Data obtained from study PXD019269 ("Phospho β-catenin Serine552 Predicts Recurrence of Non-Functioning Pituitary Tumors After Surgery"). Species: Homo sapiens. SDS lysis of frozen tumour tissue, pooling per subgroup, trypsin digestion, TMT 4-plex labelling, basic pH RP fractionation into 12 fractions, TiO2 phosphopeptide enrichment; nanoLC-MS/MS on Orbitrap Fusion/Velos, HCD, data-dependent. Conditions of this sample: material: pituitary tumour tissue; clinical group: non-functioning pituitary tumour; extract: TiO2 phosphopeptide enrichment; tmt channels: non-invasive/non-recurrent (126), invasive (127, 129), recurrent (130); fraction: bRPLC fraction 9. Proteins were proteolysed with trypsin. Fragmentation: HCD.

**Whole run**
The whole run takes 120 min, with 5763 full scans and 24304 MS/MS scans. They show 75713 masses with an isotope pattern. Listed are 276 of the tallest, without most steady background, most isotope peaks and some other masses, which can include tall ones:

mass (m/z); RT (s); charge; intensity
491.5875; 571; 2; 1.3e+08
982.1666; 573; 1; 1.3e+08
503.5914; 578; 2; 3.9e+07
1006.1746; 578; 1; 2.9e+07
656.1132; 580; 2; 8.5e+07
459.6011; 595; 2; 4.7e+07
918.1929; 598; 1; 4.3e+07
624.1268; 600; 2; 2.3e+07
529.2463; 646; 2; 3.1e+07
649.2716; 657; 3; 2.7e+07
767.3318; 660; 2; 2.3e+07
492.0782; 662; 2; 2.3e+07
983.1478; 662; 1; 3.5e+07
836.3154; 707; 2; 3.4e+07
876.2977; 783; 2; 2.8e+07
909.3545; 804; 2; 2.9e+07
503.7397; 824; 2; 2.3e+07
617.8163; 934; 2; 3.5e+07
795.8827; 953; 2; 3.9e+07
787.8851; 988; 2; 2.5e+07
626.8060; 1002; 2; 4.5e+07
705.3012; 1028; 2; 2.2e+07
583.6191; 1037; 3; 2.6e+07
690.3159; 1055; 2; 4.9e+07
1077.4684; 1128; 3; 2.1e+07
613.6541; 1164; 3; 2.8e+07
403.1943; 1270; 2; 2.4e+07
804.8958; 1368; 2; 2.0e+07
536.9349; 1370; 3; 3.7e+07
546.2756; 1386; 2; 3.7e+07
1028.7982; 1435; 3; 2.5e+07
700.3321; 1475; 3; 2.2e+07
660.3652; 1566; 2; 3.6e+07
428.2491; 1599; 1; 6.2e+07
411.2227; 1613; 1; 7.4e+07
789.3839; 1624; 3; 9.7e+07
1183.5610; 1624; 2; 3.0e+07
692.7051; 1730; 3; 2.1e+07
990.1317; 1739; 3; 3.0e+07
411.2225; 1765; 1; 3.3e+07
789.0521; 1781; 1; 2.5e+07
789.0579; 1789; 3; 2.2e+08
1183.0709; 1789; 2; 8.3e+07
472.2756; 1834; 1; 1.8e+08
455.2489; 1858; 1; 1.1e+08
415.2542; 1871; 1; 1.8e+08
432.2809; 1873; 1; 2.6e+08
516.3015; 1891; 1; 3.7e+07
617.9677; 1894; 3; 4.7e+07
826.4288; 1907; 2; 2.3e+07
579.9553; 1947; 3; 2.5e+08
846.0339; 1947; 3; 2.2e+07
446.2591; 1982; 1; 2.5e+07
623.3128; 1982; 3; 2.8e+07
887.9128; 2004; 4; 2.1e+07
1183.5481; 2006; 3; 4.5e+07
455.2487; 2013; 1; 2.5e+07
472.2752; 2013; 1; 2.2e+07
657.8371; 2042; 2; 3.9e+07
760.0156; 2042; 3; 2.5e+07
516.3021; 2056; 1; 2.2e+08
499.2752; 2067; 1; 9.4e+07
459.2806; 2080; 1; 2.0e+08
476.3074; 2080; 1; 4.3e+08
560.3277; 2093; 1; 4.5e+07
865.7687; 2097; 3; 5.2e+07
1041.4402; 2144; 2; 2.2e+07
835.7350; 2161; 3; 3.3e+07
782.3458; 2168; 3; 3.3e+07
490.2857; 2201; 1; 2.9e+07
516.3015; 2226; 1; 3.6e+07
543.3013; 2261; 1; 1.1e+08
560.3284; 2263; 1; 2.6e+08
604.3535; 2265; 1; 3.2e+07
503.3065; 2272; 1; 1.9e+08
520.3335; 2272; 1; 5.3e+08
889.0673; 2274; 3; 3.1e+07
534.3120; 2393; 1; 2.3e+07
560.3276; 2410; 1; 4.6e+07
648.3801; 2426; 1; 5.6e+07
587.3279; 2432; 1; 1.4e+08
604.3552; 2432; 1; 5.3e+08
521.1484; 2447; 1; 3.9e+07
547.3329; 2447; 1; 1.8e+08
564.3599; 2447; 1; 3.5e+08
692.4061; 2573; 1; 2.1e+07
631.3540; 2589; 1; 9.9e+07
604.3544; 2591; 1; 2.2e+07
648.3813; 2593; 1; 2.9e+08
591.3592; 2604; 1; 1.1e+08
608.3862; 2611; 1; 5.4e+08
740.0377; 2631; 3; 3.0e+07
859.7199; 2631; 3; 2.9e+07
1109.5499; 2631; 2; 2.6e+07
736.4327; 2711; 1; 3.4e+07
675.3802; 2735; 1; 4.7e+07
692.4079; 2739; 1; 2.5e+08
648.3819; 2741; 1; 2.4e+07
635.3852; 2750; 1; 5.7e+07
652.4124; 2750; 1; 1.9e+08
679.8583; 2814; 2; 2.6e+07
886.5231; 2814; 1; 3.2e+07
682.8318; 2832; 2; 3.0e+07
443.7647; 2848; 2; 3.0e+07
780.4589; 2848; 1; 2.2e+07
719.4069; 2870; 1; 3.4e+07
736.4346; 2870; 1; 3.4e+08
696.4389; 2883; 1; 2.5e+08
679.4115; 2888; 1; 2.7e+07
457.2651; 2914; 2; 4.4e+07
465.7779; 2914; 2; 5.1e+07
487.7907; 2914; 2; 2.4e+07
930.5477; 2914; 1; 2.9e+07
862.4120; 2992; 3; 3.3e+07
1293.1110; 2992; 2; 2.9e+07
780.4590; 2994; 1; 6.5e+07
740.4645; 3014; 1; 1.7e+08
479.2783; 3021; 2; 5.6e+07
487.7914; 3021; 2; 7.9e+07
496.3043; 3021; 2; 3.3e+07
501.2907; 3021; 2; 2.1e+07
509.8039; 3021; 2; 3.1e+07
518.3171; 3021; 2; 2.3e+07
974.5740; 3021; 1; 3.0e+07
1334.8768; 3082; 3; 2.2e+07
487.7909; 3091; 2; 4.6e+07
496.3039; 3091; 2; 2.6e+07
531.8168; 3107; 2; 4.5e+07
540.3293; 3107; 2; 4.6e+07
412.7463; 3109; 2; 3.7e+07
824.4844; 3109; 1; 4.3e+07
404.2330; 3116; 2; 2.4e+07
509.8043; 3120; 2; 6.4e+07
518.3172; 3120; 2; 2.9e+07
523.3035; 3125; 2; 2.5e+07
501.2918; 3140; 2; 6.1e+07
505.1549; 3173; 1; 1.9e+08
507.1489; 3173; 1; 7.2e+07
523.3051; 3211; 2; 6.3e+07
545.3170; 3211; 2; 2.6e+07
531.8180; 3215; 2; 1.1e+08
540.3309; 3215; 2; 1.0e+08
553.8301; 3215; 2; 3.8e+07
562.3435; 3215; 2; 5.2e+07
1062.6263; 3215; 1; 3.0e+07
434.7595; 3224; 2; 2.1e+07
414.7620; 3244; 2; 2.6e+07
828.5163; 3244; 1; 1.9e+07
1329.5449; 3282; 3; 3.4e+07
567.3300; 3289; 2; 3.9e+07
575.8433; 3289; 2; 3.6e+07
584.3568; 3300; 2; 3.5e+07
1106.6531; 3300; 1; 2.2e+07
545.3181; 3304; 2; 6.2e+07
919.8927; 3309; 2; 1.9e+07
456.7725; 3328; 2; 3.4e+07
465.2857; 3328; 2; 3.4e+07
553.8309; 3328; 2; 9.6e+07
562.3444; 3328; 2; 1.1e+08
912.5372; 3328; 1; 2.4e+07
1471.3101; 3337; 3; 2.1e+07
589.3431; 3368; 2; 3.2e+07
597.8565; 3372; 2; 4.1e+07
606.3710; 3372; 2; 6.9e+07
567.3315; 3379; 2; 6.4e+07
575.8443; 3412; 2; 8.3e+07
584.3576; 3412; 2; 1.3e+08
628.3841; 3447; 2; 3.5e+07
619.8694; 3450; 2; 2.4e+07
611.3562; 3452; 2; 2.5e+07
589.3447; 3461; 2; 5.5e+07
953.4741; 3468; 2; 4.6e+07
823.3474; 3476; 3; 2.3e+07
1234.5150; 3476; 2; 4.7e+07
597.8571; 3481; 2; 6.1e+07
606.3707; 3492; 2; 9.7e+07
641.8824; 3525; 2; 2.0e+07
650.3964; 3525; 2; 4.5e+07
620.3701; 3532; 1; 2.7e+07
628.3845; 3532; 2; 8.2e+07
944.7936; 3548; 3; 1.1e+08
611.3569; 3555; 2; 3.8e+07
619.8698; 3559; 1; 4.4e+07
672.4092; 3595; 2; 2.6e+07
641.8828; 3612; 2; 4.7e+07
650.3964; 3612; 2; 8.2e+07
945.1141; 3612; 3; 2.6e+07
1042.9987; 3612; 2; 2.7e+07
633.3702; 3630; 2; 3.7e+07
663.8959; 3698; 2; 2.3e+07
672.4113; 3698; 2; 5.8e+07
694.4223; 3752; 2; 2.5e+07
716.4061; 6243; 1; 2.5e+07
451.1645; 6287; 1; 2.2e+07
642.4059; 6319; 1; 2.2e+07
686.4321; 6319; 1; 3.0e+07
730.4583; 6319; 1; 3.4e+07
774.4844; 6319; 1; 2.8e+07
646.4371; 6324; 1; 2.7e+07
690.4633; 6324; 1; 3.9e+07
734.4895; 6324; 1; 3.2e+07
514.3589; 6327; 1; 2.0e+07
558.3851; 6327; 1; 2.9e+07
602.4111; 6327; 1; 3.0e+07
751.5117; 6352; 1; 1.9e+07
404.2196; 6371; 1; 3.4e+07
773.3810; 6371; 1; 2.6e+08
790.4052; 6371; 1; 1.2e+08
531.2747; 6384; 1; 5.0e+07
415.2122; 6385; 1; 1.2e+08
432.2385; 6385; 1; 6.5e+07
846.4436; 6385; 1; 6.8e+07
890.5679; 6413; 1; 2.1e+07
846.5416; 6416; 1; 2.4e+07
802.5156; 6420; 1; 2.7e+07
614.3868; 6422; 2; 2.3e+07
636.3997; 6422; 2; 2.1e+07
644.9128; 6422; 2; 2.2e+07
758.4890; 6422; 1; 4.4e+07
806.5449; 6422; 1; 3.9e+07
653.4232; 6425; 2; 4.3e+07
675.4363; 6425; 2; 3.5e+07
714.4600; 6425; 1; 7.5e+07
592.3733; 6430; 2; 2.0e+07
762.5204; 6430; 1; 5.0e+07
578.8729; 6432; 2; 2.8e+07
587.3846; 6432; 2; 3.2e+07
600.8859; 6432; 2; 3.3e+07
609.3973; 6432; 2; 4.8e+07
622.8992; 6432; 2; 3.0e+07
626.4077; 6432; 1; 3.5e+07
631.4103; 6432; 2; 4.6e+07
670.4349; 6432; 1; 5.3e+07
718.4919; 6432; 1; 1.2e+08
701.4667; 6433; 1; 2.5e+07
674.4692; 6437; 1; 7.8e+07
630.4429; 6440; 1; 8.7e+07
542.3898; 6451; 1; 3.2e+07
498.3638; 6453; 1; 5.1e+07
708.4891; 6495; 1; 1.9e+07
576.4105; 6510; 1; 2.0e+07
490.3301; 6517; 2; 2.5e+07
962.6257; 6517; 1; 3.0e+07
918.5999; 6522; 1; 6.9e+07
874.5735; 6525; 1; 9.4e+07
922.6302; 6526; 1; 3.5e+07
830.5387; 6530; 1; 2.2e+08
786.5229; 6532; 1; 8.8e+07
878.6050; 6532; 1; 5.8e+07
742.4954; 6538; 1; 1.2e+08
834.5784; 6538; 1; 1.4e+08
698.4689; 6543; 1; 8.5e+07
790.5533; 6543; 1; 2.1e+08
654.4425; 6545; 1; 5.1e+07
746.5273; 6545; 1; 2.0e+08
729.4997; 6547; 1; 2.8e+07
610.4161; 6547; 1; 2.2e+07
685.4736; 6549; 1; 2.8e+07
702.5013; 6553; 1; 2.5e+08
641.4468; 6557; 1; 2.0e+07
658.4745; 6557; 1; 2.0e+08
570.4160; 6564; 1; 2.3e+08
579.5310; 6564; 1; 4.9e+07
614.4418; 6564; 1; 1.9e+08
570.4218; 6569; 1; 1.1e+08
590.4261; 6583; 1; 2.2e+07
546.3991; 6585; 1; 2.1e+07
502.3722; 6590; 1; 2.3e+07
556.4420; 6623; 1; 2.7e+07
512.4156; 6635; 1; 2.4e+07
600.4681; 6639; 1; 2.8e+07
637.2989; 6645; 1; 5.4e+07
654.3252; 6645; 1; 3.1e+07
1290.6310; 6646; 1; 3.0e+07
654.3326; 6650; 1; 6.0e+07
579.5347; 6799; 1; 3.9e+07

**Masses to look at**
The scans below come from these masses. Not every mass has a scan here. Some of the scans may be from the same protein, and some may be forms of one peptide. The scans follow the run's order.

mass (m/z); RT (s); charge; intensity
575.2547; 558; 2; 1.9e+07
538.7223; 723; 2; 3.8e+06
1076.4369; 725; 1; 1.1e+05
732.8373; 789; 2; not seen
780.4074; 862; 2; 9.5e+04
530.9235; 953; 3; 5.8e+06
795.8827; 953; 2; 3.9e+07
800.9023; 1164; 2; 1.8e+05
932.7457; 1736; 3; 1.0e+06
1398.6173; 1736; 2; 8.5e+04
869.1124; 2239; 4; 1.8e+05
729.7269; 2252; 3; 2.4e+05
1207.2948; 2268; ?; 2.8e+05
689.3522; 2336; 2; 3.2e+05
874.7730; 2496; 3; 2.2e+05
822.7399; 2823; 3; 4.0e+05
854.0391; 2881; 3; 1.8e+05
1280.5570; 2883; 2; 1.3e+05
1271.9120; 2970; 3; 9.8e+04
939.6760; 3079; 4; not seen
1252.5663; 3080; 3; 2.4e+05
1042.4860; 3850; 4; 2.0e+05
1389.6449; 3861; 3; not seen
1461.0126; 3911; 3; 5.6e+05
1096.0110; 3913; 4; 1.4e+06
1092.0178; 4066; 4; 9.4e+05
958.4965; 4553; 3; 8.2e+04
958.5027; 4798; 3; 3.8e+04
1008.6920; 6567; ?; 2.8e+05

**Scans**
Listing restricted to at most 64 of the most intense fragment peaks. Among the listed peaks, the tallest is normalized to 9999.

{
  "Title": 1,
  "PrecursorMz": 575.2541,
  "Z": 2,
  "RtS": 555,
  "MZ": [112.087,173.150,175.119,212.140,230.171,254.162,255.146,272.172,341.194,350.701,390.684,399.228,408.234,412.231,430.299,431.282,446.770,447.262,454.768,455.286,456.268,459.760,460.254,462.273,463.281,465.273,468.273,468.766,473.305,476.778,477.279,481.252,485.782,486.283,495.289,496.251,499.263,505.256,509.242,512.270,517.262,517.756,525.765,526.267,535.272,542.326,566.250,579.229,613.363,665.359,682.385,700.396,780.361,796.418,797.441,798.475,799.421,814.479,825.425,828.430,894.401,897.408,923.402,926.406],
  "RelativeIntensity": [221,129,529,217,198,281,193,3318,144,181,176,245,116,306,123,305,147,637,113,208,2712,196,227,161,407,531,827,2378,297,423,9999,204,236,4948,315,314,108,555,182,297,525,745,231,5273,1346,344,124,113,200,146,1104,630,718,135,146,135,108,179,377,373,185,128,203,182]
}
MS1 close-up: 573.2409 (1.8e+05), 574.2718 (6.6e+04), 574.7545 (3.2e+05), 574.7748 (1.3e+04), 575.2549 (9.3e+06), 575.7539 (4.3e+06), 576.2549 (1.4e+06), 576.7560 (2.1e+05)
Best match: [TMT6plex]-SRS[Phospho]AS[Phospho]PR (70%) or [TMT6plex]-S[Phospho]RSAS[Phospho]PR (30%)
The doubt is over which residue is modified.
Peak annotations (top candidate): 526.267 parent-H3PO4^2, 272.172 y2, 780.361 b5-H3PO4, 175.119 y1, 542.326 b3-H3PO4, 412.231 y4-H3PO4, 473.305 b2, 254.162 y2-H2O, 112.087 imm R-NH3, 455.286 b2-H2O, 613.363 b4-H3PO4, 230.171 whole tag, 255.146 y2-NH3, 390.684 b5-H3PO4^2, 341.194 y3-H3PO4, 566.250 parent-H2O^2, 579.229 y5-H3PO4

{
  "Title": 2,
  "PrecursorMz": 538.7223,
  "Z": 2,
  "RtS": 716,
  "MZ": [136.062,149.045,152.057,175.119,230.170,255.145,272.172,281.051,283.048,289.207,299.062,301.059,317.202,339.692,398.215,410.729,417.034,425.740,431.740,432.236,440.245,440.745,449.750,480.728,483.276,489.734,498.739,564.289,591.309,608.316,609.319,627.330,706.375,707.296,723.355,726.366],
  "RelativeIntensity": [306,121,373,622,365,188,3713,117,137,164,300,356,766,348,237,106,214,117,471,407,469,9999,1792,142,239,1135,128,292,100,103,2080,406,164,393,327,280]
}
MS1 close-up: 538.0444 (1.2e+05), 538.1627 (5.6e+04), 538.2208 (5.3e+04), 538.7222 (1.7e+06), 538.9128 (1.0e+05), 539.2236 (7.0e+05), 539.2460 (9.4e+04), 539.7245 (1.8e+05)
Best match: [TMT6plex]-SPS[Phospho]GS[Phospho]PR (90%) or [TMT6plex]-S[Phospho]PSGS[Phospho]PR (10%)
The doubt is over which residue is modified.
Peak annotations (top candidate): 272.172 y2, 489.734 parent-H3PO4^2, 317.202 b1, 175.119 y1, 707.296 b5-H3PO4, 230.170 whole tag, 483.276 b3-H3PO4, 398.215 y4-H3PO4, 255.145 y2-NH3, 289.207 a1

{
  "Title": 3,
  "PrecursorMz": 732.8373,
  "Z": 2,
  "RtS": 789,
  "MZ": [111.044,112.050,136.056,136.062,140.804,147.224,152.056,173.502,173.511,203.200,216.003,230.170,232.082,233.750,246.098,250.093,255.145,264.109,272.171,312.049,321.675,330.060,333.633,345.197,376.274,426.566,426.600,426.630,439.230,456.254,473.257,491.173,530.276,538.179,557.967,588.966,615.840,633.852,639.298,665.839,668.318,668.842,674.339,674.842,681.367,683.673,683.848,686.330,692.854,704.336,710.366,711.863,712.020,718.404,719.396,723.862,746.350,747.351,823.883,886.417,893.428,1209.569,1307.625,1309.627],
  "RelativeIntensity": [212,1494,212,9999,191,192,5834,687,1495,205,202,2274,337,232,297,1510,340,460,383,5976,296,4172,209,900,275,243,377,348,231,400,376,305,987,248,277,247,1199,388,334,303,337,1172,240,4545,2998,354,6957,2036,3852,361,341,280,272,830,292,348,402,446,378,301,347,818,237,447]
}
Best match: [TMT6plex]-DGQSS[Phospho]PQPSPR (80%) or [TMT6plex]-DGQS[Phospho]SPQPSPR (15%)
The doubt is over which residue is modified.
Peak annotations (top candidate): 683.848 parent-H3PO4^2, 681.367 y6, 230.170 whole tag, 686.330 b5-H3PO4, 530.276 b3, 345.197 b1, 456.254 y4, 272.171 y2, 255.145 y2-NH3, 439.230 y4-NH3

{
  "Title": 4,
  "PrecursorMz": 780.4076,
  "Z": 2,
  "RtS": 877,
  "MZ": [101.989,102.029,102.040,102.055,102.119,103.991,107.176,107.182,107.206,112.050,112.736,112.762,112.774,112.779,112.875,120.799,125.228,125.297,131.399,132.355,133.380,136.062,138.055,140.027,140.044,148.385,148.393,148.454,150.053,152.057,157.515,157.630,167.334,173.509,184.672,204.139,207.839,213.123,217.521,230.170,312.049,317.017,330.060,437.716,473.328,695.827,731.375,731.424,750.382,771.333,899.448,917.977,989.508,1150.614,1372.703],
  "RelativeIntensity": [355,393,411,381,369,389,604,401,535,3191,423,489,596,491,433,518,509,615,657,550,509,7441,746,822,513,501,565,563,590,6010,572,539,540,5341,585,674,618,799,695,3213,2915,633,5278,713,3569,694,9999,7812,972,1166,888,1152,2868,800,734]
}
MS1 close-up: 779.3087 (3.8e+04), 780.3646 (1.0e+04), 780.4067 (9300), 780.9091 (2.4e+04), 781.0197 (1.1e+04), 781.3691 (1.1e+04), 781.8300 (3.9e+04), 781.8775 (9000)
Best match: unknown

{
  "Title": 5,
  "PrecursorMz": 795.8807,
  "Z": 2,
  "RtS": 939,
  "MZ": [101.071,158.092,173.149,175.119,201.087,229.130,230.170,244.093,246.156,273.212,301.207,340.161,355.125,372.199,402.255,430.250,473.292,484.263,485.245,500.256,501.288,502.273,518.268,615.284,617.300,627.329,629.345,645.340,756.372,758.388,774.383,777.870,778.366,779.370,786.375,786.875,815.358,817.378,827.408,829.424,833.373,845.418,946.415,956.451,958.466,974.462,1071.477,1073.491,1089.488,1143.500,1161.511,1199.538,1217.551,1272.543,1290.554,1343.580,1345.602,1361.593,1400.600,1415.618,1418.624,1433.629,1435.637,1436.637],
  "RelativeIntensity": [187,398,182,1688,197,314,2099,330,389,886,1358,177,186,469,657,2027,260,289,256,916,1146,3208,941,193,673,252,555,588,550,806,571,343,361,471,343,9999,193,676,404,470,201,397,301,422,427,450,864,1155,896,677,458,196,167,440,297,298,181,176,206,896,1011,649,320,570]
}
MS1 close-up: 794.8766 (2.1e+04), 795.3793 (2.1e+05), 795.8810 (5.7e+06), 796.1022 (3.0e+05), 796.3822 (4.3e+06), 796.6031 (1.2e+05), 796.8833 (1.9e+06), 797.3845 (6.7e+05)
Best match: [TMT6plex]-EAAQAIFAS[Phospho]M[Oxidation]AR (65%) or [TMT6plex]-AEAQAIFAS[Phospho]M[Oxidation]AR (25%)
These differ by one swap of neighbours.
Peak annotations (top candidate): 786.875 parent-H2O^2, 230.170 whole tag, 430.250 b2, 175.119 y1, 501.288 b3, 1143.500 y10-H2O, 402.255 a2, 629.345 b4, 1161.511 y10, 158.092 y1-NH3, 246.156 y2, 229.130 y2-NH3, 473.292 a3, 101.071 imm Q, 1345.602 b10

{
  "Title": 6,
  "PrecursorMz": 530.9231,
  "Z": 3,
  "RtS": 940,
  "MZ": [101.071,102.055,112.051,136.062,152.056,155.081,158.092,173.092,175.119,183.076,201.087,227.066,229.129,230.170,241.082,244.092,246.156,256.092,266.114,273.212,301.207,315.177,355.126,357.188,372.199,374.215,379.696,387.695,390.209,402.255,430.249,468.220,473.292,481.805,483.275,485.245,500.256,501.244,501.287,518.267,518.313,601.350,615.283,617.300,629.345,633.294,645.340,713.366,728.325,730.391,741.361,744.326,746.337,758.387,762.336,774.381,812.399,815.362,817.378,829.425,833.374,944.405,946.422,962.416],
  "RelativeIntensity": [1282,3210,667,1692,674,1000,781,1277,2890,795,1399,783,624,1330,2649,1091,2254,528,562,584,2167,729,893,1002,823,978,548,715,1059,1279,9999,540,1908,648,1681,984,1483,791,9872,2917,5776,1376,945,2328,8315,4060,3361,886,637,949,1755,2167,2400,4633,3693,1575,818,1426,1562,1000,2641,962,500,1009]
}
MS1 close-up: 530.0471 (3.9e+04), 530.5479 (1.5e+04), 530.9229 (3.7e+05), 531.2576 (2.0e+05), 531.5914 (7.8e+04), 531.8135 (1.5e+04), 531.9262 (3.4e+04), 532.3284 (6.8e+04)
Best match: [TMT6plex]-EAAQAIFAS[Phospho]M[Oxidation]AR (90%)
Peak annotations: 430.249 b2, 501.287 b3, 629.345 b4, 102.055 imm E, 175.119 y1, 246.156 y2, 473.292 a3, 483.275 b3-H2O, 601.350 a4, 230.170 whole tag, 101.071 imm Q, 402.255 a2, 962.416 y8, 944.405 y8-H2O, 158.092 y1-NH3, 229.129 y2-NH3

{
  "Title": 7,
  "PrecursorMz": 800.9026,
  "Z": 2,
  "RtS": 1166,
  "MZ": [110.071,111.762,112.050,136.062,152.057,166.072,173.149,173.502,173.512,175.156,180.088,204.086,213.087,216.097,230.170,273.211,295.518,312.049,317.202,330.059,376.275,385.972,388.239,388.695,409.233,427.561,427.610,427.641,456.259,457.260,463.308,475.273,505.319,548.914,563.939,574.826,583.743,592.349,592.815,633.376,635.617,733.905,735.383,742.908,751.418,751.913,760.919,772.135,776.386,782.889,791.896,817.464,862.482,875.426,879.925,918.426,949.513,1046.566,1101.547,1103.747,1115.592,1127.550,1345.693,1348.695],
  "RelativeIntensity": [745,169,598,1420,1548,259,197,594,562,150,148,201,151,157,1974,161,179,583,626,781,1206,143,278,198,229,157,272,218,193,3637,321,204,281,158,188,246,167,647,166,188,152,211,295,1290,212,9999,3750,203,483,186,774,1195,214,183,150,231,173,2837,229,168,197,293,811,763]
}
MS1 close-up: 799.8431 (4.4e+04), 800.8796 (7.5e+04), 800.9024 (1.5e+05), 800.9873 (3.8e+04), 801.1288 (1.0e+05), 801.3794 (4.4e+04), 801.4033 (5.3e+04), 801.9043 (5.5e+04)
Best match: [TMT6plex]-SAS[Phospho]PSTQQEK[TMT6plex] (99%)
Peak annotations: 751.913 parent-H3PO4^2, 457.260 b3-H3PO4, 1046.566 y7, 230.170 whole tag, 376.275 y1, 791.896 parent-H2O^2, 317.202 b1, 1127.550 b9-H3PO4, 505.319 y2, 388.239 b2, 862.482 y5, 1115.592 y8-H3PO4, 633.376 y3, 949.513 y6

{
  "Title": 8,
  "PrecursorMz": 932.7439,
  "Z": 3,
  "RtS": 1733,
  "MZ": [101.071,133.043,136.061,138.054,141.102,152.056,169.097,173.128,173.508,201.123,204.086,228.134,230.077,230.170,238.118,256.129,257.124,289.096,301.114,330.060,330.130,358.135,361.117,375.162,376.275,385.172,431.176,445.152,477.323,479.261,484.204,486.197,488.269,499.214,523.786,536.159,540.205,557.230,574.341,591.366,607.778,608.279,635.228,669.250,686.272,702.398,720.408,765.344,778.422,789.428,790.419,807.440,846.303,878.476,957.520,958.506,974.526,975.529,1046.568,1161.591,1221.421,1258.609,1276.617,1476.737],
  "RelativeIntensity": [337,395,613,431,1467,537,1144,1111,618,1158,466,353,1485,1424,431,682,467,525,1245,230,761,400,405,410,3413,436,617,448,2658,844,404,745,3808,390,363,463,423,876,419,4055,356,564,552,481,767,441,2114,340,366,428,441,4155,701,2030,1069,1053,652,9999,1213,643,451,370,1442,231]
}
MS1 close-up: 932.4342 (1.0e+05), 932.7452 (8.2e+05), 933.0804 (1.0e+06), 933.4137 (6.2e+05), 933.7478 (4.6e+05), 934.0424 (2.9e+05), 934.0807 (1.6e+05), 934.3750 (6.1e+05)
Best match: NDAGQAEC[Carbamidomethyl]SC[Carbamidomethyl]QVTVDDAPASENTK[TMT6plex] (99%)
Peak annotations: 975.529 y7, 807.440 y5, 591.366 y3, 488.269 y7^2, 376.275 y1, 477.323 y2, 720.408 y4, 878.476 y6, 230.077 b2, 141.102 int(AP-CO), 1276.617 y10, 230.170 whole tag, 301.114 b3, 1046.568 y8, 201.123 int(VT), 169.097 int(AP), 173.128 int(VT-CO), 957.520 y7-H2O, 958.506 y7-NH3, 557.230 b6, 479.261 y7-H2O^2, 686.272 b7, 330.130 int(VDD), 486.197 b5, 846.303 b8, 256.129 int(PAS), 1161.591 y9, 431.176 int(TVDD), 289.096 int(C[Carbamidomethyl]Q), 669.250 b7-NH3, 257.124 int(AGQ), 536.159 int(C[Carbamidomethyl]SC[Carbamidomethyl]Q), 1221.421 b11, 702.398 y4-H2O, 790.419 y5-NH3, 385.172 int(PASE), 238.118 int(PAS-H2O), 789.428 y5-H2O, 540.205 b6-NH3, 574.341 y3-NH3, 361.117 int(AEC[Carbamidomethyl]), 358.135 b4, 133.043 imm C(cam), 499.214 int(PASEN), 1258.609 y10-H2O, 523.786 y8^2, 228.134 int(QV), 101.071 imm Q, 1476.737 y12

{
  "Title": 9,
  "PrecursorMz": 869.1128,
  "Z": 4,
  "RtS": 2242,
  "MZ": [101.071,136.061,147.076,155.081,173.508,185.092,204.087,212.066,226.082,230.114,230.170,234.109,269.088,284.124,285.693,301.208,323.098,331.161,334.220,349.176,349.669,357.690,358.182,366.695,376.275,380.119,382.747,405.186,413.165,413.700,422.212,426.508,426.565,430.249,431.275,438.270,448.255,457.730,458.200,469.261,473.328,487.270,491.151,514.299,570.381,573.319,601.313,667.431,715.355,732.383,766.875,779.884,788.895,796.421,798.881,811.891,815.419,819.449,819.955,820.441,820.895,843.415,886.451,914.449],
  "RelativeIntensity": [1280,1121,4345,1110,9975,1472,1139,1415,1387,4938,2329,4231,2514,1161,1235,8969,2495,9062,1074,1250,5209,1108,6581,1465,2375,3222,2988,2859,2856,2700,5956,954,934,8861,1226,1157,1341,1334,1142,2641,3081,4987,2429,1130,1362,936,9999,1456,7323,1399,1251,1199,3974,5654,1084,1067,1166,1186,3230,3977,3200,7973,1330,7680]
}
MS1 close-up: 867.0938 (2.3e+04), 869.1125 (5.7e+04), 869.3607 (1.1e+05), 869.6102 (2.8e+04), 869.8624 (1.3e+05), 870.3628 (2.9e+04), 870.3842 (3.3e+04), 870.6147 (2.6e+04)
Best match: [TMT6plex]-AGPC[Carbamidomethyl]EQAEC[Carbamidomethyl]GSGGSGSGEDGDC[Carbamidomethyl]EQELC[Carbamidomethyl]RQR with an M+1 precursor (35%) or [TMT6plex]-EQPAGAC[Carbamidomethyl]EYSYC[Carbamidomethyl]EDESATGGC[Carbamidomethyl]PFGPYQGR with an M+1 precursor (15%) or anything else (50%)
More than one peptide fits the precursor and some of the fragments.
Peak annotations (top candidate): 301.208 b1, 843.415 y6-H2O, 715.355 y5-NH3, 358.182 y5-NH3^2, 422.212 y6-H2O^2, 230.170 whole tag, 366.695 y5^2, 732.383 y5, 101.071 imm Q

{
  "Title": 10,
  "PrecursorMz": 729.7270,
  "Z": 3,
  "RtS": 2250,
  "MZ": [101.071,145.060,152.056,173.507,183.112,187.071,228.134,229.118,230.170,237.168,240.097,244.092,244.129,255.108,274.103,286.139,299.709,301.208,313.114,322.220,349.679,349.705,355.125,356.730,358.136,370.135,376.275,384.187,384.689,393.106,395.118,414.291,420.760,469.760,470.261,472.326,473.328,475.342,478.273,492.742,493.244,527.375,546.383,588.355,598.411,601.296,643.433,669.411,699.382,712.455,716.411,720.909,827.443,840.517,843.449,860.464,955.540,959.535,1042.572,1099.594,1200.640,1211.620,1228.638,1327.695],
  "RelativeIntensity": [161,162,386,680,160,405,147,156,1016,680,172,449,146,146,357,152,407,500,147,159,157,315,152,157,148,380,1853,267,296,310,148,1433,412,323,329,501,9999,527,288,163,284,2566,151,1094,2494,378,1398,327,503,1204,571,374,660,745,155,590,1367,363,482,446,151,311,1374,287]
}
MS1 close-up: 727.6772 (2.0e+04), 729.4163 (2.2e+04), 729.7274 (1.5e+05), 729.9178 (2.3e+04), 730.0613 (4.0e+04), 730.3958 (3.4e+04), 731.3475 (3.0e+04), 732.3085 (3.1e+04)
Best match: not identified

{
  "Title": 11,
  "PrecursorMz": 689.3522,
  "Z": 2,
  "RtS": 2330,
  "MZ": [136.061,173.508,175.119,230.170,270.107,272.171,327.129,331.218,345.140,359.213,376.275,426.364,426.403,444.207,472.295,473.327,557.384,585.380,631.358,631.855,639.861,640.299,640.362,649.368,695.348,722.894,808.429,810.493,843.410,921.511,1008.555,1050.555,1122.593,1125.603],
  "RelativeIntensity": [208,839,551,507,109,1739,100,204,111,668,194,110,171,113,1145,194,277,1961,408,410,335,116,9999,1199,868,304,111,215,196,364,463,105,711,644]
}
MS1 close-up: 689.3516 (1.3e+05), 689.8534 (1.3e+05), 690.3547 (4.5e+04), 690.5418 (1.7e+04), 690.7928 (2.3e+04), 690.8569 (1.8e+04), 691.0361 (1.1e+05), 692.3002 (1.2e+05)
Best match: [TMT6plex]-ELIPQES[Phospho]PR (90%)
Peak annotations: 640.362 parent-H3PO4^2, 585.380 b3, 272.171 y2, 472.295 b2, 695.348 y6-H3PO4, 359.213 b1, 175.119 y1, 230.170 whole tag, 1008.555 b7-H3PO4, 557.384 a3, 810.493 b5, 331.218 a1, 808.429 y7-H3PO4

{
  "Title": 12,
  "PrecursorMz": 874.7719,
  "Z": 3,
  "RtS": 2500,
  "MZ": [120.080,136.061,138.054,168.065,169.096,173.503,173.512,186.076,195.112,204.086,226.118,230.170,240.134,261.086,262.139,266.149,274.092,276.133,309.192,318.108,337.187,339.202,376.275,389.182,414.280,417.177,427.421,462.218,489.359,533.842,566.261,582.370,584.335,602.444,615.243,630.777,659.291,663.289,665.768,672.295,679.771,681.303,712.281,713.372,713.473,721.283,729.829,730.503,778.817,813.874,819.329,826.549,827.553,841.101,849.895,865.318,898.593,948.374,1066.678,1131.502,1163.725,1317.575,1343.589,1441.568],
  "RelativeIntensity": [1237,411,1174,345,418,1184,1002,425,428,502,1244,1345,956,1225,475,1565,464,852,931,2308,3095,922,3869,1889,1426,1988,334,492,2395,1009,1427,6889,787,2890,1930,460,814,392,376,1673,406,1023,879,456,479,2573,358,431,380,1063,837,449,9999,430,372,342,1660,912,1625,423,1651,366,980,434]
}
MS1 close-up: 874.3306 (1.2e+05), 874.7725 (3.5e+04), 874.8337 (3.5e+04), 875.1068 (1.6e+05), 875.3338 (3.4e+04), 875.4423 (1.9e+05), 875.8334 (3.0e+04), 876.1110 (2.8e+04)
Best match: [TMT6plex]-RESESES[Phospho]DETPPAAPQLIK[TMT6plex] (50%) or [TMT6plex]-RESES[Phospho]ESDETPPAAPQLIK[TMT6plex] (25%) or [TMT6plex]-RES[Phospho]ESESDETPPAAPQLIK[TMT6plex] (20%)
The doubt is over which residue is modified.
Peak annotations (top candidate): 827.553 y5, 582.370 y9^2, 376.275 y1, 337.187 int(PPAA), 602.444 y3, 721.283 b10-H2O^2, 489.359 y2, 615.243 b8^2, 898.593 y6, 1163.725 y9, 1066.678 y8, 266.149 int(PPA), 566.261 b8-H3PO4^2, 414.280 y5^2, 230.170 whole tag, 226.118 int(PQ), 813.874 b13-H3PO4^2, 681.303 b10-H3PO4^2, 533.842 y8^2, 240.134 int(PAA), 339.202 int(PQL), 584.335 b3-H2O, 713.473 y4-NH3, 630.777 b9-H3PO4^2, 713.372 b4-H2O, 1441.568 b10-H2O, 730.503 y4, 195.112 int(PP), 1131.502 b8-H3PO4, 169.096 int(PA), 679.771 b9^2, 778.817 b11^2, 729.829 b11-H3PO4^2

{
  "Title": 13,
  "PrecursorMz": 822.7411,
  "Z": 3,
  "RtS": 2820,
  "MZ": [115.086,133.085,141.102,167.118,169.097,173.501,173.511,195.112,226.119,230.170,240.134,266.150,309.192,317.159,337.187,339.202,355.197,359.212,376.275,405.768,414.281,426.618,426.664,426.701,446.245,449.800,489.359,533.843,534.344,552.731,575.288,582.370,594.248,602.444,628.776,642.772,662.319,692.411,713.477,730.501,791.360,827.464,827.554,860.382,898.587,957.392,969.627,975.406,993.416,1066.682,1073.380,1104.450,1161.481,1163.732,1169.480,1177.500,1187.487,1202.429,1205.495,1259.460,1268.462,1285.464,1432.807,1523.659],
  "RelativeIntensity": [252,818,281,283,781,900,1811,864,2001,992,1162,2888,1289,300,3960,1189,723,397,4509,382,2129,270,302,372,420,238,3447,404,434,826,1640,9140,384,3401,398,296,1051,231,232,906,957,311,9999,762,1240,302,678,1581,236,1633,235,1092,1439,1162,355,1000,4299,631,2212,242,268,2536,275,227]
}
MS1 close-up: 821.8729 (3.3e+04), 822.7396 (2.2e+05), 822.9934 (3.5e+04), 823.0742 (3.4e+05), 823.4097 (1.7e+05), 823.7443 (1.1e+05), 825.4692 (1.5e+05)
Best match: [TMT6plex]-ESESES[Phospho]DETPPAAPQLIK[TMT6plex] (99%)
Peak annotations: 827.554 y5, 582.370 y9^2, 376.275 y1, 337.187 int(PPAA), 489.359 y2, 602.444 y3, 266.150 int(PPA), 1285.464 b9-H2O, 1205.495 b9-H3PO4, 414.281 y5^2, 226.119 int(PQ), 575.288 b3, 1066.682 y8, 975.406 b7-H3PO4, 898.587 y6, 339.202 int(PQL), 240.134 int(PAA), 1163.732 y9, 1104.450 b8-H3PO4, 662.319 b4, 230.170 whole tag, 791.360 b5, 730.501 y4, 195.112 int(PP), 169.097 int(PA), 860.382 b6-H3PO4, 969.627 y7, 1202.429 b8, 534.344 y8^2+i, 446.245 b2, 533.843 y8^2, 359.212 b1, 405.768 y5-NH3^2, 167.118 int(PP-CO), 141.102 int(PA-CO), 449.800 y6^2, 1073.380 b7, 713.477 y4-NH3

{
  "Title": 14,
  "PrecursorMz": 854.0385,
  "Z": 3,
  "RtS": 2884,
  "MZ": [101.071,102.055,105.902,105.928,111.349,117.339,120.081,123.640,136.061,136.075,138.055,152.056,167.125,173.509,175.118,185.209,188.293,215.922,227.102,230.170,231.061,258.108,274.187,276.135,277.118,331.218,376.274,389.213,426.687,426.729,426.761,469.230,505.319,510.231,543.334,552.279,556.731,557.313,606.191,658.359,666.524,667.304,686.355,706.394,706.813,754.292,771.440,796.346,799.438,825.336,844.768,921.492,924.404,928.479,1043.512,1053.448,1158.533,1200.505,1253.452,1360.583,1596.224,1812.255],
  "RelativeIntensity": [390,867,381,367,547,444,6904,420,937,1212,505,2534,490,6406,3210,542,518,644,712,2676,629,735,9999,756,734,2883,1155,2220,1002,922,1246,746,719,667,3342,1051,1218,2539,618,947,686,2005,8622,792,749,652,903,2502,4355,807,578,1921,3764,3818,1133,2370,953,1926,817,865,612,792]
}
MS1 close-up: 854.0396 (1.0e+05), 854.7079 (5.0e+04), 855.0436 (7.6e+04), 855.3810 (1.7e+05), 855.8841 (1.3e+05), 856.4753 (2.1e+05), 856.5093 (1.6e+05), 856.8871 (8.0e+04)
Best match: [TMT6plex]-TPEELEDDSDFEQEDYDVR (99%)
Peak annotations: 274.187 y2, 686.355 b4, 120.081 imm F, 799.438 b5, 928.479 b6, 924.404 y7, 175.118 y1, 331.218 b1, 230.170 whole tag, 557.313 b3, 796.346 y6, 1053.448 y8, 389.213 y3, 667.304 y5, 1200.505 y9, 136.075 imm Y, 1043.512 b7, 552.279 y4, 1158.533 b8, 658.359 a4, 771.440 a5, 102.055 imm E, 1360.583 b10, 469.230 int(PEEL), 258.108 int(EQ), 277.118 int(FE), 227.102 int(PE), 231.061 int(DD), 101.071 imm Q

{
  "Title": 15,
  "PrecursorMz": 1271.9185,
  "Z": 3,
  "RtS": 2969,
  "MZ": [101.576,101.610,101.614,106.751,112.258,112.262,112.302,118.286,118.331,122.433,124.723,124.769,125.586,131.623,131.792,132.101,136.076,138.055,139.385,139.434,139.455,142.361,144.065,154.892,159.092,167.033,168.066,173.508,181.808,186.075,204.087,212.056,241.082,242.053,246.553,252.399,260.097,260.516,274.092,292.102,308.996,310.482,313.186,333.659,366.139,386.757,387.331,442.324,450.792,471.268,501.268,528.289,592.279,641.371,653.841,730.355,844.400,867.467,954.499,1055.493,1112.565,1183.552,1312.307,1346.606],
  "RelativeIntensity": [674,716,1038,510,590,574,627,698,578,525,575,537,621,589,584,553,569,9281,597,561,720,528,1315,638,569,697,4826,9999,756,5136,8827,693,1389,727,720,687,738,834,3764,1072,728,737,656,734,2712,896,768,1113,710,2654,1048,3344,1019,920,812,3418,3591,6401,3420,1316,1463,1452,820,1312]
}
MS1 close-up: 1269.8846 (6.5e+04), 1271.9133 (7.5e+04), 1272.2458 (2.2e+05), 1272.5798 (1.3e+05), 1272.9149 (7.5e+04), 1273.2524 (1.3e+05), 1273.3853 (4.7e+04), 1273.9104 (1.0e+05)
Best match: [TMT6plex]-GAEQDNPNQYSWGENYAGSSGLM[Oxidation]SASPELGPAQR (90%)
Peak annotations: 867.467 y8, 844.400 b6, 954.499 y9, 730.355 b5, 528.289 y5, 471.268 y4, 1112.565 y11, 1183.552 b9, 1055.493 b8, 1346.606 b10, 641.371 y6, 136.076 imm Y, 159.092 imm W

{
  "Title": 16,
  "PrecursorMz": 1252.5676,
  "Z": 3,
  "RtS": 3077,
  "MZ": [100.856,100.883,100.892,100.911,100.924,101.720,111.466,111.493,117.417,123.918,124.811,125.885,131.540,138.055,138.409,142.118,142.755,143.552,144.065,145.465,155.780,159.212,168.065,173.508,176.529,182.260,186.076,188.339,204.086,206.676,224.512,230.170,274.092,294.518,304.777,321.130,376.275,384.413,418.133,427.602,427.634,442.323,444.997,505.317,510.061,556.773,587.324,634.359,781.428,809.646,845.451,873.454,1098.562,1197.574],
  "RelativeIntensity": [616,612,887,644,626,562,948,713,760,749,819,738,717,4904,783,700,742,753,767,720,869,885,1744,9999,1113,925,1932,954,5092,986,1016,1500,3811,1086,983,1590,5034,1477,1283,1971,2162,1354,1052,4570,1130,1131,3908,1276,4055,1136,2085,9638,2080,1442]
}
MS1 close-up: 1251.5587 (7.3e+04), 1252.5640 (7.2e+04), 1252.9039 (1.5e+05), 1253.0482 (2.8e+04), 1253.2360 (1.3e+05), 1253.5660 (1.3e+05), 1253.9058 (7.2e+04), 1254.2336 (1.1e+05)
Best match: [TMT6plex]-ELDQGTPQYM[Oxidation]ENM[Oxidation]EQVFEQC[Carbamidomethyl]QQFEEK[TMT6plex] (90%)
Peak annotations: 873.454 b6, 376.275 y1, 505.317 y2, 781.428 y4, 587.324 b3, 845.451 a6, 1098.562 b8, 230.170 whole tag, 1197.574 y7, 634.359 y3

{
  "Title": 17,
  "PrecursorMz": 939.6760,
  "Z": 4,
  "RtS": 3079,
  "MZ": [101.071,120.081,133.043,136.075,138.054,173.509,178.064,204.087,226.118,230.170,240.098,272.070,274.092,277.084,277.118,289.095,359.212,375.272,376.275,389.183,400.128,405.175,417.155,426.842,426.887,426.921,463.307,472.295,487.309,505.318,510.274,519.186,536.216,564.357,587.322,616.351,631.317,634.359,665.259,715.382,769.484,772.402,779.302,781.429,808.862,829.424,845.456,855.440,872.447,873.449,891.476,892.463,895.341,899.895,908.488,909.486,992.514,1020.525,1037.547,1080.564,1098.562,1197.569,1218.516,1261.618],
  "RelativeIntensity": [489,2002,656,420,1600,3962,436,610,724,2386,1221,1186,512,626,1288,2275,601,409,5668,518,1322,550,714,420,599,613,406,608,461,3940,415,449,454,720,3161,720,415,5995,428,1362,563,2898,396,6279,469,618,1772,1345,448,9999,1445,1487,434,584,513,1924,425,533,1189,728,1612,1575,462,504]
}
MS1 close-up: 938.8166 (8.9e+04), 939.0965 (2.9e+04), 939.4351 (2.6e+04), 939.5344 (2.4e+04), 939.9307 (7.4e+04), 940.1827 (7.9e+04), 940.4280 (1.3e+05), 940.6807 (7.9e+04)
The same neutral mass as scan 16, at another charge and at about the same time. Shared peaks include that scan's b3, b6, b8, y1, y2, y3, y4 and y7.
Best match: [TMT6plex]-ELDQGTPQYM[Oxidation]ENM[Oxidation]EQVFEQC[Carbamidomethyl]QQFEEK[TMT6plex] (99%)
Peak annotations: 873.449 b6, 781.429 y4, 634.359 y3, 376.275 y1, 505.318 y2, 587.322 b3, 772.402 b5, 230.170 whole tag, 289.095 int(QC[Carbamidomethyl]), 120.081 imm F, 909.486 y5, 845.456 a6, 1098.562 b8, 1197.569 y7, 892.463 y5-NH3, 891.476 y5-H2O, 715.382 b4, 855.440 b6-H2O, 277.118 int(FE), 1037.547 y6, 226.118 int(PQ), 616.351 y3-H2O, 417.155 int(QC[Carbamidomethyl]Q), 133.043 imm C(cam), 277.084 int(M[Oxidation]E), 472.295 b2, 359.212 b1, 405.175 int(FEQ), 1020.525 y6-NH3, 389.183 int(PQY), 1261.618 b9, 101.071 imm Q, 487.309 y2-H2O, 536.216 int(PQYM[Oxidation]), 519.186 int(NM[Oxidation]EQ), 665.259 int(PQYM[Oxidation]E), 136.075 imm Y, 510.274 y6-H2O^2, 779.302 int(PQYM[Oxidation]EN)

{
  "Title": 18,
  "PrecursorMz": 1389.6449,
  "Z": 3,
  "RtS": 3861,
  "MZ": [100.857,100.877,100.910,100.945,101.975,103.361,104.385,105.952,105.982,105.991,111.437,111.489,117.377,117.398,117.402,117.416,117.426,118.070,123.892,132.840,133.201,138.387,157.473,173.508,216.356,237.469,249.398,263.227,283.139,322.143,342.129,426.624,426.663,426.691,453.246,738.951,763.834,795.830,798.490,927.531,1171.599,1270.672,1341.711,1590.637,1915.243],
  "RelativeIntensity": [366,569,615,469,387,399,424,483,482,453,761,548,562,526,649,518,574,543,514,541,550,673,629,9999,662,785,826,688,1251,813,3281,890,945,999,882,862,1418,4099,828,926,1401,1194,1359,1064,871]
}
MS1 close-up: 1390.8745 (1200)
Best match: [TMT6plex]-LGLGIDEDEVAAEEPNAAVPDEIPPLEGDEDASRM[Oxidation]EE (40%) or [TMT6plex]-LGLGIDEDEVAAEEPNAAVPDEIP[Oxidation]PLEGDEDASRMEE (10%) or [TMT6plex]-LGLGIDEDEVAAEEPNAAVPDEIPP[Oxidation]LEGDEDASRMEE (10%) or anything else (40%)
The doubt is over which residue is modified.
Peak annotations (top candidate): 795.830 y14^2, 342.129 int(PDE), 763.834 y14-CH4SO^2, 1171.599 b9, 1341.711 b11, 283.139 int(PNA), 1270.672 b10, 927.531 b7, 453.246 int(PNAAV), 798.490 b6

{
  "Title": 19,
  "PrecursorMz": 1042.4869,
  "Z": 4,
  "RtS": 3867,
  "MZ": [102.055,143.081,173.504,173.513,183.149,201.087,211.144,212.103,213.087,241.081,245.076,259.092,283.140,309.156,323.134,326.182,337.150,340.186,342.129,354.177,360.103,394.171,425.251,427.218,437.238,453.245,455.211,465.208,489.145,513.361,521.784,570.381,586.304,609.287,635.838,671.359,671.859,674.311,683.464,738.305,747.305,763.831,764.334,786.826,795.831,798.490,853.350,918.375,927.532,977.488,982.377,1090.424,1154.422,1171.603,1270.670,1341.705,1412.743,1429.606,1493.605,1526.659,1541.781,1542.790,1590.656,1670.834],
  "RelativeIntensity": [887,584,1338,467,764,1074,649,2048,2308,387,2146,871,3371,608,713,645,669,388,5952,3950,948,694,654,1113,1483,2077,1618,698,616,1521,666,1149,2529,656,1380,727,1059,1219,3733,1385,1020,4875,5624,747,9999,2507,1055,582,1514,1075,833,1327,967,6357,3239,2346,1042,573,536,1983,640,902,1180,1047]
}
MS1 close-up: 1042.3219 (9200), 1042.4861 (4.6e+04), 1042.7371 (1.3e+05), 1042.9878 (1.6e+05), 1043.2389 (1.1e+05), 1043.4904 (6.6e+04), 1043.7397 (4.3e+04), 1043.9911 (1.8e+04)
Best match: [TMT6plex]-LGLGIDEDEVAAEEPNAAVPDEIPPLEGDEDASRM[Oxidation]EE (90%)
Peak annotations: 795.831 y14^2, 1171.603 b9, 342.129 int(PDE), 764.334 y14-CH4SO^2+i, 763.831 y14-CH4SO^2, 354.177 int(PNAA), 683.464 b5, 283.140 int(PNA), 1270.670 b10, 798.490 b6, 1341.705 b11, 213.087 int(PD), 245.076 int(DE), 453.245 int(PNAAV), 212.103 int(PN), 1526.659 y14-CH4SO, 455.211 int(PDEI), 513.361 b3, 927.532 b7, 437.238 int(EIPP), 738.305 y6, 1090.424 y10-CH4SO, 674.311 y6-CH4SO, 1590.656 y14, 570.381 b4, 201.087 int(AE), 1670.834 b14, 1412.743 b12, 747.305 y13^2, 1154.422 y10, 360.103 int(DED), 1542.790 b13+i, 102.055 imm E, 259.092 y2-H2O, 982.377 y8, 183.149 int(IP-CO), 786.826 y14-H2O^2, 609.287 int(PPLEGD), 211.144 int(IP), 1541.781 b13, 489.145 int(DEDE), 143.081 int(AA), 918.375 y8-CH4SO, 1429.606 y13-CH4SO, 1493.605 y13, 340.186 int(EIP)

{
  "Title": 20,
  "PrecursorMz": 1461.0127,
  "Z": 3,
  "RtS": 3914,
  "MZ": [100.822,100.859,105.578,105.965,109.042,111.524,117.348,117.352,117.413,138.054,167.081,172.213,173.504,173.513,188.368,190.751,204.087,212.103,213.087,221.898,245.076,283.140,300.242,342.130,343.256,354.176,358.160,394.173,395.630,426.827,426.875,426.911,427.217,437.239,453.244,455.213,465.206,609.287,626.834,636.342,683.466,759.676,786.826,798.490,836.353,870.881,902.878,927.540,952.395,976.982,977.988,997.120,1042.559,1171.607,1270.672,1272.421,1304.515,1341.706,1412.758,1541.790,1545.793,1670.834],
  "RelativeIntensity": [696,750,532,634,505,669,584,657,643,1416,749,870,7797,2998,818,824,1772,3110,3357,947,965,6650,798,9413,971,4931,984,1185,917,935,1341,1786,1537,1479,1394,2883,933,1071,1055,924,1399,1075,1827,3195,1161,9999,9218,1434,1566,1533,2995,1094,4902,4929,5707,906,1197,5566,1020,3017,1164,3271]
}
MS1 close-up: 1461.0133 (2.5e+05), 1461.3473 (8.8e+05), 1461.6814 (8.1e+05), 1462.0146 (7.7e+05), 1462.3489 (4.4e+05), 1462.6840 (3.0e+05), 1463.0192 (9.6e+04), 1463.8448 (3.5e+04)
Against scan 19, this peptide measures about 214.10 Da heavier. The peaks in common include scan 19's b6, b7, b9, b10, b11, b12, b13 and b14. Moved by the same mass, divided by the ion's charge: scan 19's y6 to 952.395 (y8 here), y14^2 to 902.878 (y16^2 here).
Best match: [TMT6plex]-LGLGIDEDEVAAEEPNAAVPDEIPPLEGDEDASRM[Oxidation]EEVD (90%)
Peak annotations: 870.881 y16-CH4SO^2, 342.130 int(PDE), 902.878 y16^2, 283.140 int(PNA), 1270.672 b10, 1341.706 b11, 354.176 int(PNAA), 1171.607 b9, 1042.559 b8, 1670.834 b14, 798.490 b6, 1541.790 b13, 455.213 int(PDEI), 952.395 y8, 437.239 int(EIPP), 927.540 b7, 683.466 b5, 453.244 int(PNAAV), 609.287 int(PPLEGD), 1412.758 b12, 358.160 int(IDE), 343.256 b1

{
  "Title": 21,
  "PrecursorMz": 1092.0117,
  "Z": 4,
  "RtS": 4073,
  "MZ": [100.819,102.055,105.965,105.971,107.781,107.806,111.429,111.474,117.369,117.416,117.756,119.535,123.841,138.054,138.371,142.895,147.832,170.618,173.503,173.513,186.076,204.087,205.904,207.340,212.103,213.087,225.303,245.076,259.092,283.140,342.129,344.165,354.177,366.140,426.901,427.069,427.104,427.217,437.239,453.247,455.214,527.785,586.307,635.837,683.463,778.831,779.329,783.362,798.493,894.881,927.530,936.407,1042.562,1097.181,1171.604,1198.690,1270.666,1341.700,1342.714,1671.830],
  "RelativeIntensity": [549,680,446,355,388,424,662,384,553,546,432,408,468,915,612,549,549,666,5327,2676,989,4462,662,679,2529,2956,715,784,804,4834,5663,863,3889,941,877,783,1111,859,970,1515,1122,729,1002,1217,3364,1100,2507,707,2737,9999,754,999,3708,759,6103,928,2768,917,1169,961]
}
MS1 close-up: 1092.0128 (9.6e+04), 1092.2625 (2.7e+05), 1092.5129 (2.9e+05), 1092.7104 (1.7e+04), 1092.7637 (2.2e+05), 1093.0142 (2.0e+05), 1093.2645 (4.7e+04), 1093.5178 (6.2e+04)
Relative to scan 20, this peptide measures about 16.00 Da lighter. Recurring here: scan 20's b5, b6, b7, b8, b9, b10 and b11. Shifted by that mass, divided by the ion's charge: scan 20's y8 to 936.407, y16^2 to 894.881.
Best match: [TMT6plex]-LGLGIDEDEVAAEEPNAAVPDEIPPLEGDEDASRMEEVD (60%) or anything else (40%)
Peak annotations: 894.881 y16^2, 1171.604 b9, 342.129 int(PDE), 283.140 int(PNA), 354.177 int(PNAA), 1042.562 b8, 683.463 b5, 1270.666 b10, 798.493 b6, 453.247 int(PNAAV), 1342.714 b11+i, 455.214 int(PDEI), 936.407 y8, 437.239 int(EIPP), 1341.700 b11, 927.530 b7, 102.055 imm E

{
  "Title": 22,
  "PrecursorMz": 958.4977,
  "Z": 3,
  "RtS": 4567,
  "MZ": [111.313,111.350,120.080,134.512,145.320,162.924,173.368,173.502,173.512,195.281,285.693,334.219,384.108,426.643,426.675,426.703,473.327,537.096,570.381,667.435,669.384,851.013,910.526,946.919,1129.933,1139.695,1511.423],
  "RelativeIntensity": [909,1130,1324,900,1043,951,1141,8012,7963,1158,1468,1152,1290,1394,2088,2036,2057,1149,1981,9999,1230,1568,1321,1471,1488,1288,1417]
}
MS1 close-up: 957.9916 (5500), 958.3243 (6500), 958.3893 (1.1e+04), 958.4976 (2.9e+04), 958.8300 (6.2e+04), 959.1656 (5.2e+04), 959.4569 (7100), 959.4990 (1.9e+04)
Best match: [TMT6plex]-MSLM[Oxidation]EAQIDTNVEHMIVDPPK[TMT6plex] with an M+1 precursor (15%) or [TMT6plex]-M[Oxidation]SLMEAQIDTNVEHMIVDPPK[TMT6plex] with an M+1 precursor (10%) or [TMT6plex]-MSLMEAQIDTNVEHM[Oxidation]IVDPPK[TMT6plex] with an M+1 precursor (10%) or anything else (65%)
The doubt is over which residue is modified.
Peak annotations (top candidate): 473.327 y2, 570.381 y3, 285.693 y3^2

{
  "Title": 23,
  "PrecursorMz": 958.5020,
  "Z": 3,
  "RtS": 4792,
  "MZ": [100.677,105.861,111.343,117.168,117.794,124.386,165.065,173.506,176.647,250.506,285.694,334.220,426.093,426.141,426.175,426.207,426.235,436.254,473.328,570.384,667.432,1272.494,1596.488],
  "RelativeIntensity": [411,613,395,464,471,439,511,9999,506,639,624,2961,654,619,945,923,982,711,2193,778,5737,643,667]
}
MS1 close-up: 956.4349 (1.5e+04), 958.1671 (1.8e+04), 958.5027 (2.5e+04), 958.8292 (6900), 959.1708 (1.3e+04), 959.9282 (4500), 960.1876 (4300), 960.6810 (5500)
Best match: [TMT6plex]-MSLM[Oxidation]EAQIDTNVEHMIVDPPK[TMT6plex] with an M+1 precursor (15%) or [TMT6plex]-MSLMEAQIDTNVEHM[Oxidation]IVDPPK[TMT6plex] with an M+1 precursor (10%) or [TMT6plex]-M[Oxidation]SLMEAQIDTNVEHMIVDPPK[TMT6plex] with an M+1 precursor (5%) or anything else (70%)
The doubt is over which residue is modified.
Peak annotations (top candidate): 473.328 y2, 570.384 y3, 285.694 y3^2

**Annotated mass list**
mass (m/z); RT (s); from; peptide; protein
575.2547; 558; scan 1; [TMT6plex]-SRS[Phospho]AS[Phospho]PR (site uncertain); SRSF7
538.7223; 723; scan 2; [TMT6plex]-SPS[Phospho]GS[Phospho]PR (site uncertain); SRSF7
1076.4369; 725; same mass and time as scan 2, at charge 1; [TMT6plex]-SPS[Phospho]GS[Phospho]PR (site uncertain); SRSF7
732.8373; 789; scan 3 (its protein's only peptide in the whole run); [TMT6plex]-DGQSS[Phospho]PQPSPR (site uncertain); CARMIL1 (rests on one peptide)
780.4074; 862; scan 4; no label; -
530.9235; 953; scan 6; [TMT6plex]-EAAQAIFAS[Phospho]M[Oxidation]AR; VANGL2
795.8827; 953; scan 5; [TMT6plex]-EAAQAIFAS[Phospho]M[Oxidation]AR (uncertain); VANGL2, if the peptide is right
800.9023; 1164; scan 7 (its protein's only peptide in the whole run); [TMT6plex]-SAS[Phospho]PSTQQEK[TMT6plex]; MLLT6 (rests on one peptide)
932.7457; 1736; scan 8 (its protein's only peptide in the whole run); NDAGQAEC[Carbamidomethyl]SC[Carbamidomethyl]QVTVDDAPASENTK[TMT6plex]; MYLK (rests on one peptide)
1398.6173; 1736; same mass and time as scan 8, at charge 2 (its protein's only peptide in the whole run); NDAGQAEC[Carbamidomethyl]SC[Carbamidomethyl]QVTVDDAPASENTK[TMT6plex]; MYLK (rests on one peptide)
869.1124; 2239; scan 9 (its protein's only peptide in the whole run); [TMT6plex]-AGPC[Carbamidomethyl]EQAEC[Carbamidomethyl]GSGGSGSGEDGDC[Carbamidomethyl]EQELC[Carbamidomethyl]RQR with an M+1 precursor (only a guess); AGRN, if the peptide is right (rests on one peptide)
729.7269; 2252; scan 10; no label; -
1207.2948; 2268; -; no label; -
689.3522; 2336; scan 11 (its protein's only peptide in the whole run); [TMT6plex]-ELIPQES[Phospho]PR; ESS2 (rests on one peptide)
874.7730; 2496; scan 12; [TMT6plex]-RESESES[Phospho]DETPPAAPQLIK[TMT6plex] (site uncertain); DKC1
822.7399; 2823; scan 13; [TMT6plex]-ESESES[Phospho]DETPPAAPQLIK[TMT6plex]; DKC1
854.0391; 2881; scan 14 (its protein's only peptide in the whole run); [TMT6plex]-TPEELEDDSDFEQEDYDVR; CTNNA2 (rests on one peptide)
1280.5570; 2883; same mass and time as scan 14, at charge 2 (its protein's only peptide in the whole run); [TMT6plex]-TPEELEDDSDFEQEDYDVR; CTNNA2 (rests on one peptide)
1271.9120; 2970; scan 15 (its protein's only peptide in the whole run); [TMT6plex]-GAEQDNPNQYSWGENYAGSSGLM[Oxidation]SASPELGPAQR; PANK4 (rests on one peptide)
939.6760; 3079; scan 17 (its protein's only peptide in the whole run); [TMT6plex]-ELDQGTPQYM[Oxidation]ENM[Oxidation]EQVFEQC[Carbamidomethyl]QQFEEK[TMT6plex]; PACSIN2 (rests on one peptide)
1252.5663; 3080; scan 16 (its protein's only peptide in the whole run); [TMT6plex]-ELDQGTPQYM[Oxidation]ENM[Oxidation]EQVFEQC[Carbamidomethyl]QQFEEK[TMT6plex]; PACSIN2 (rests on one peptide)
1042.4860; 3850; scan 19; [TMT6plex]-LGLGIDEDEVAAEEPNAAVPDEIPPLEGDEDASRM[Oxidation]EE; HSP90AB1
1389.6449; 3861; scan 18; [TMT6plex]-LGLGIDEDEVAAEEPNAAVPDEIPPLEGDEDASRM[Oxidation]EE (only a guess); HSP90AB1, if the peptide is right
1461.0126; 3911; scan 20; [TMT6plex]-LGLGIDEDEVAAEEPNAAVPDEIPPLEGDEDASRM[Oxidation]EEVD; HSP90AB1
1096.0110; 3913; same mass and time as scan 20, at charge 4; [TMT6plex]-LGLGIDEDEVAAEEPNAAVPDEIPPLEGDEDASRM[Oxidation]EEVD; HSP90AB1
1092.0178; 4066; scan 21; [TMT6plex]-LGLGIDEDEVAAEEPNAAVPDEIPPLEGDEDASRMEEVD (uncertain); HSP90AB1, if the peptide is right
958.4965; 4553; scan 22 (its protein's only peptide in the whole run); [TMT6plex]-MSLM[Oxidation]EAQIDTNVEHMIVDPPK[TMT6plex] with an M+1 precursor (only a guess); EMSY, if the peptide is right (rests on one peptide)
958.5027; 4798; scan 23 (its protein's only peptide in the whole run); [TMT6plex]-MSLM[Oxidation]EAQIDTNVEHMIVDPPK[TMT6plex] with an M+1 precursor (only a guess); EMSY, if the peptide is right (rests on one peptide)
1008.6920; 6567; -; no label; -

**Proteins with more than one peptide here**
- Scans 1 and 2: 2 peptides of Serine/arginine-rich splicing factor 7 (SRSF7, Q16629). These scans cover residues 155-161 and 223-229 of its 238 residues.
- Scans 12 and 13: 2 peptides of H/ACA ribonucleoprotein complex subunit DKC1 (DKC1, O60832). These scans cover residues 449-467 of its 514 residues.
- Scans 19 and 20: 2 peptides of Heat shock protein HSP 90-beta (HSP90AB1, P08238). These scans cover residues 686-724 of its 724 residues. Scans 18 and 21 may belong here too.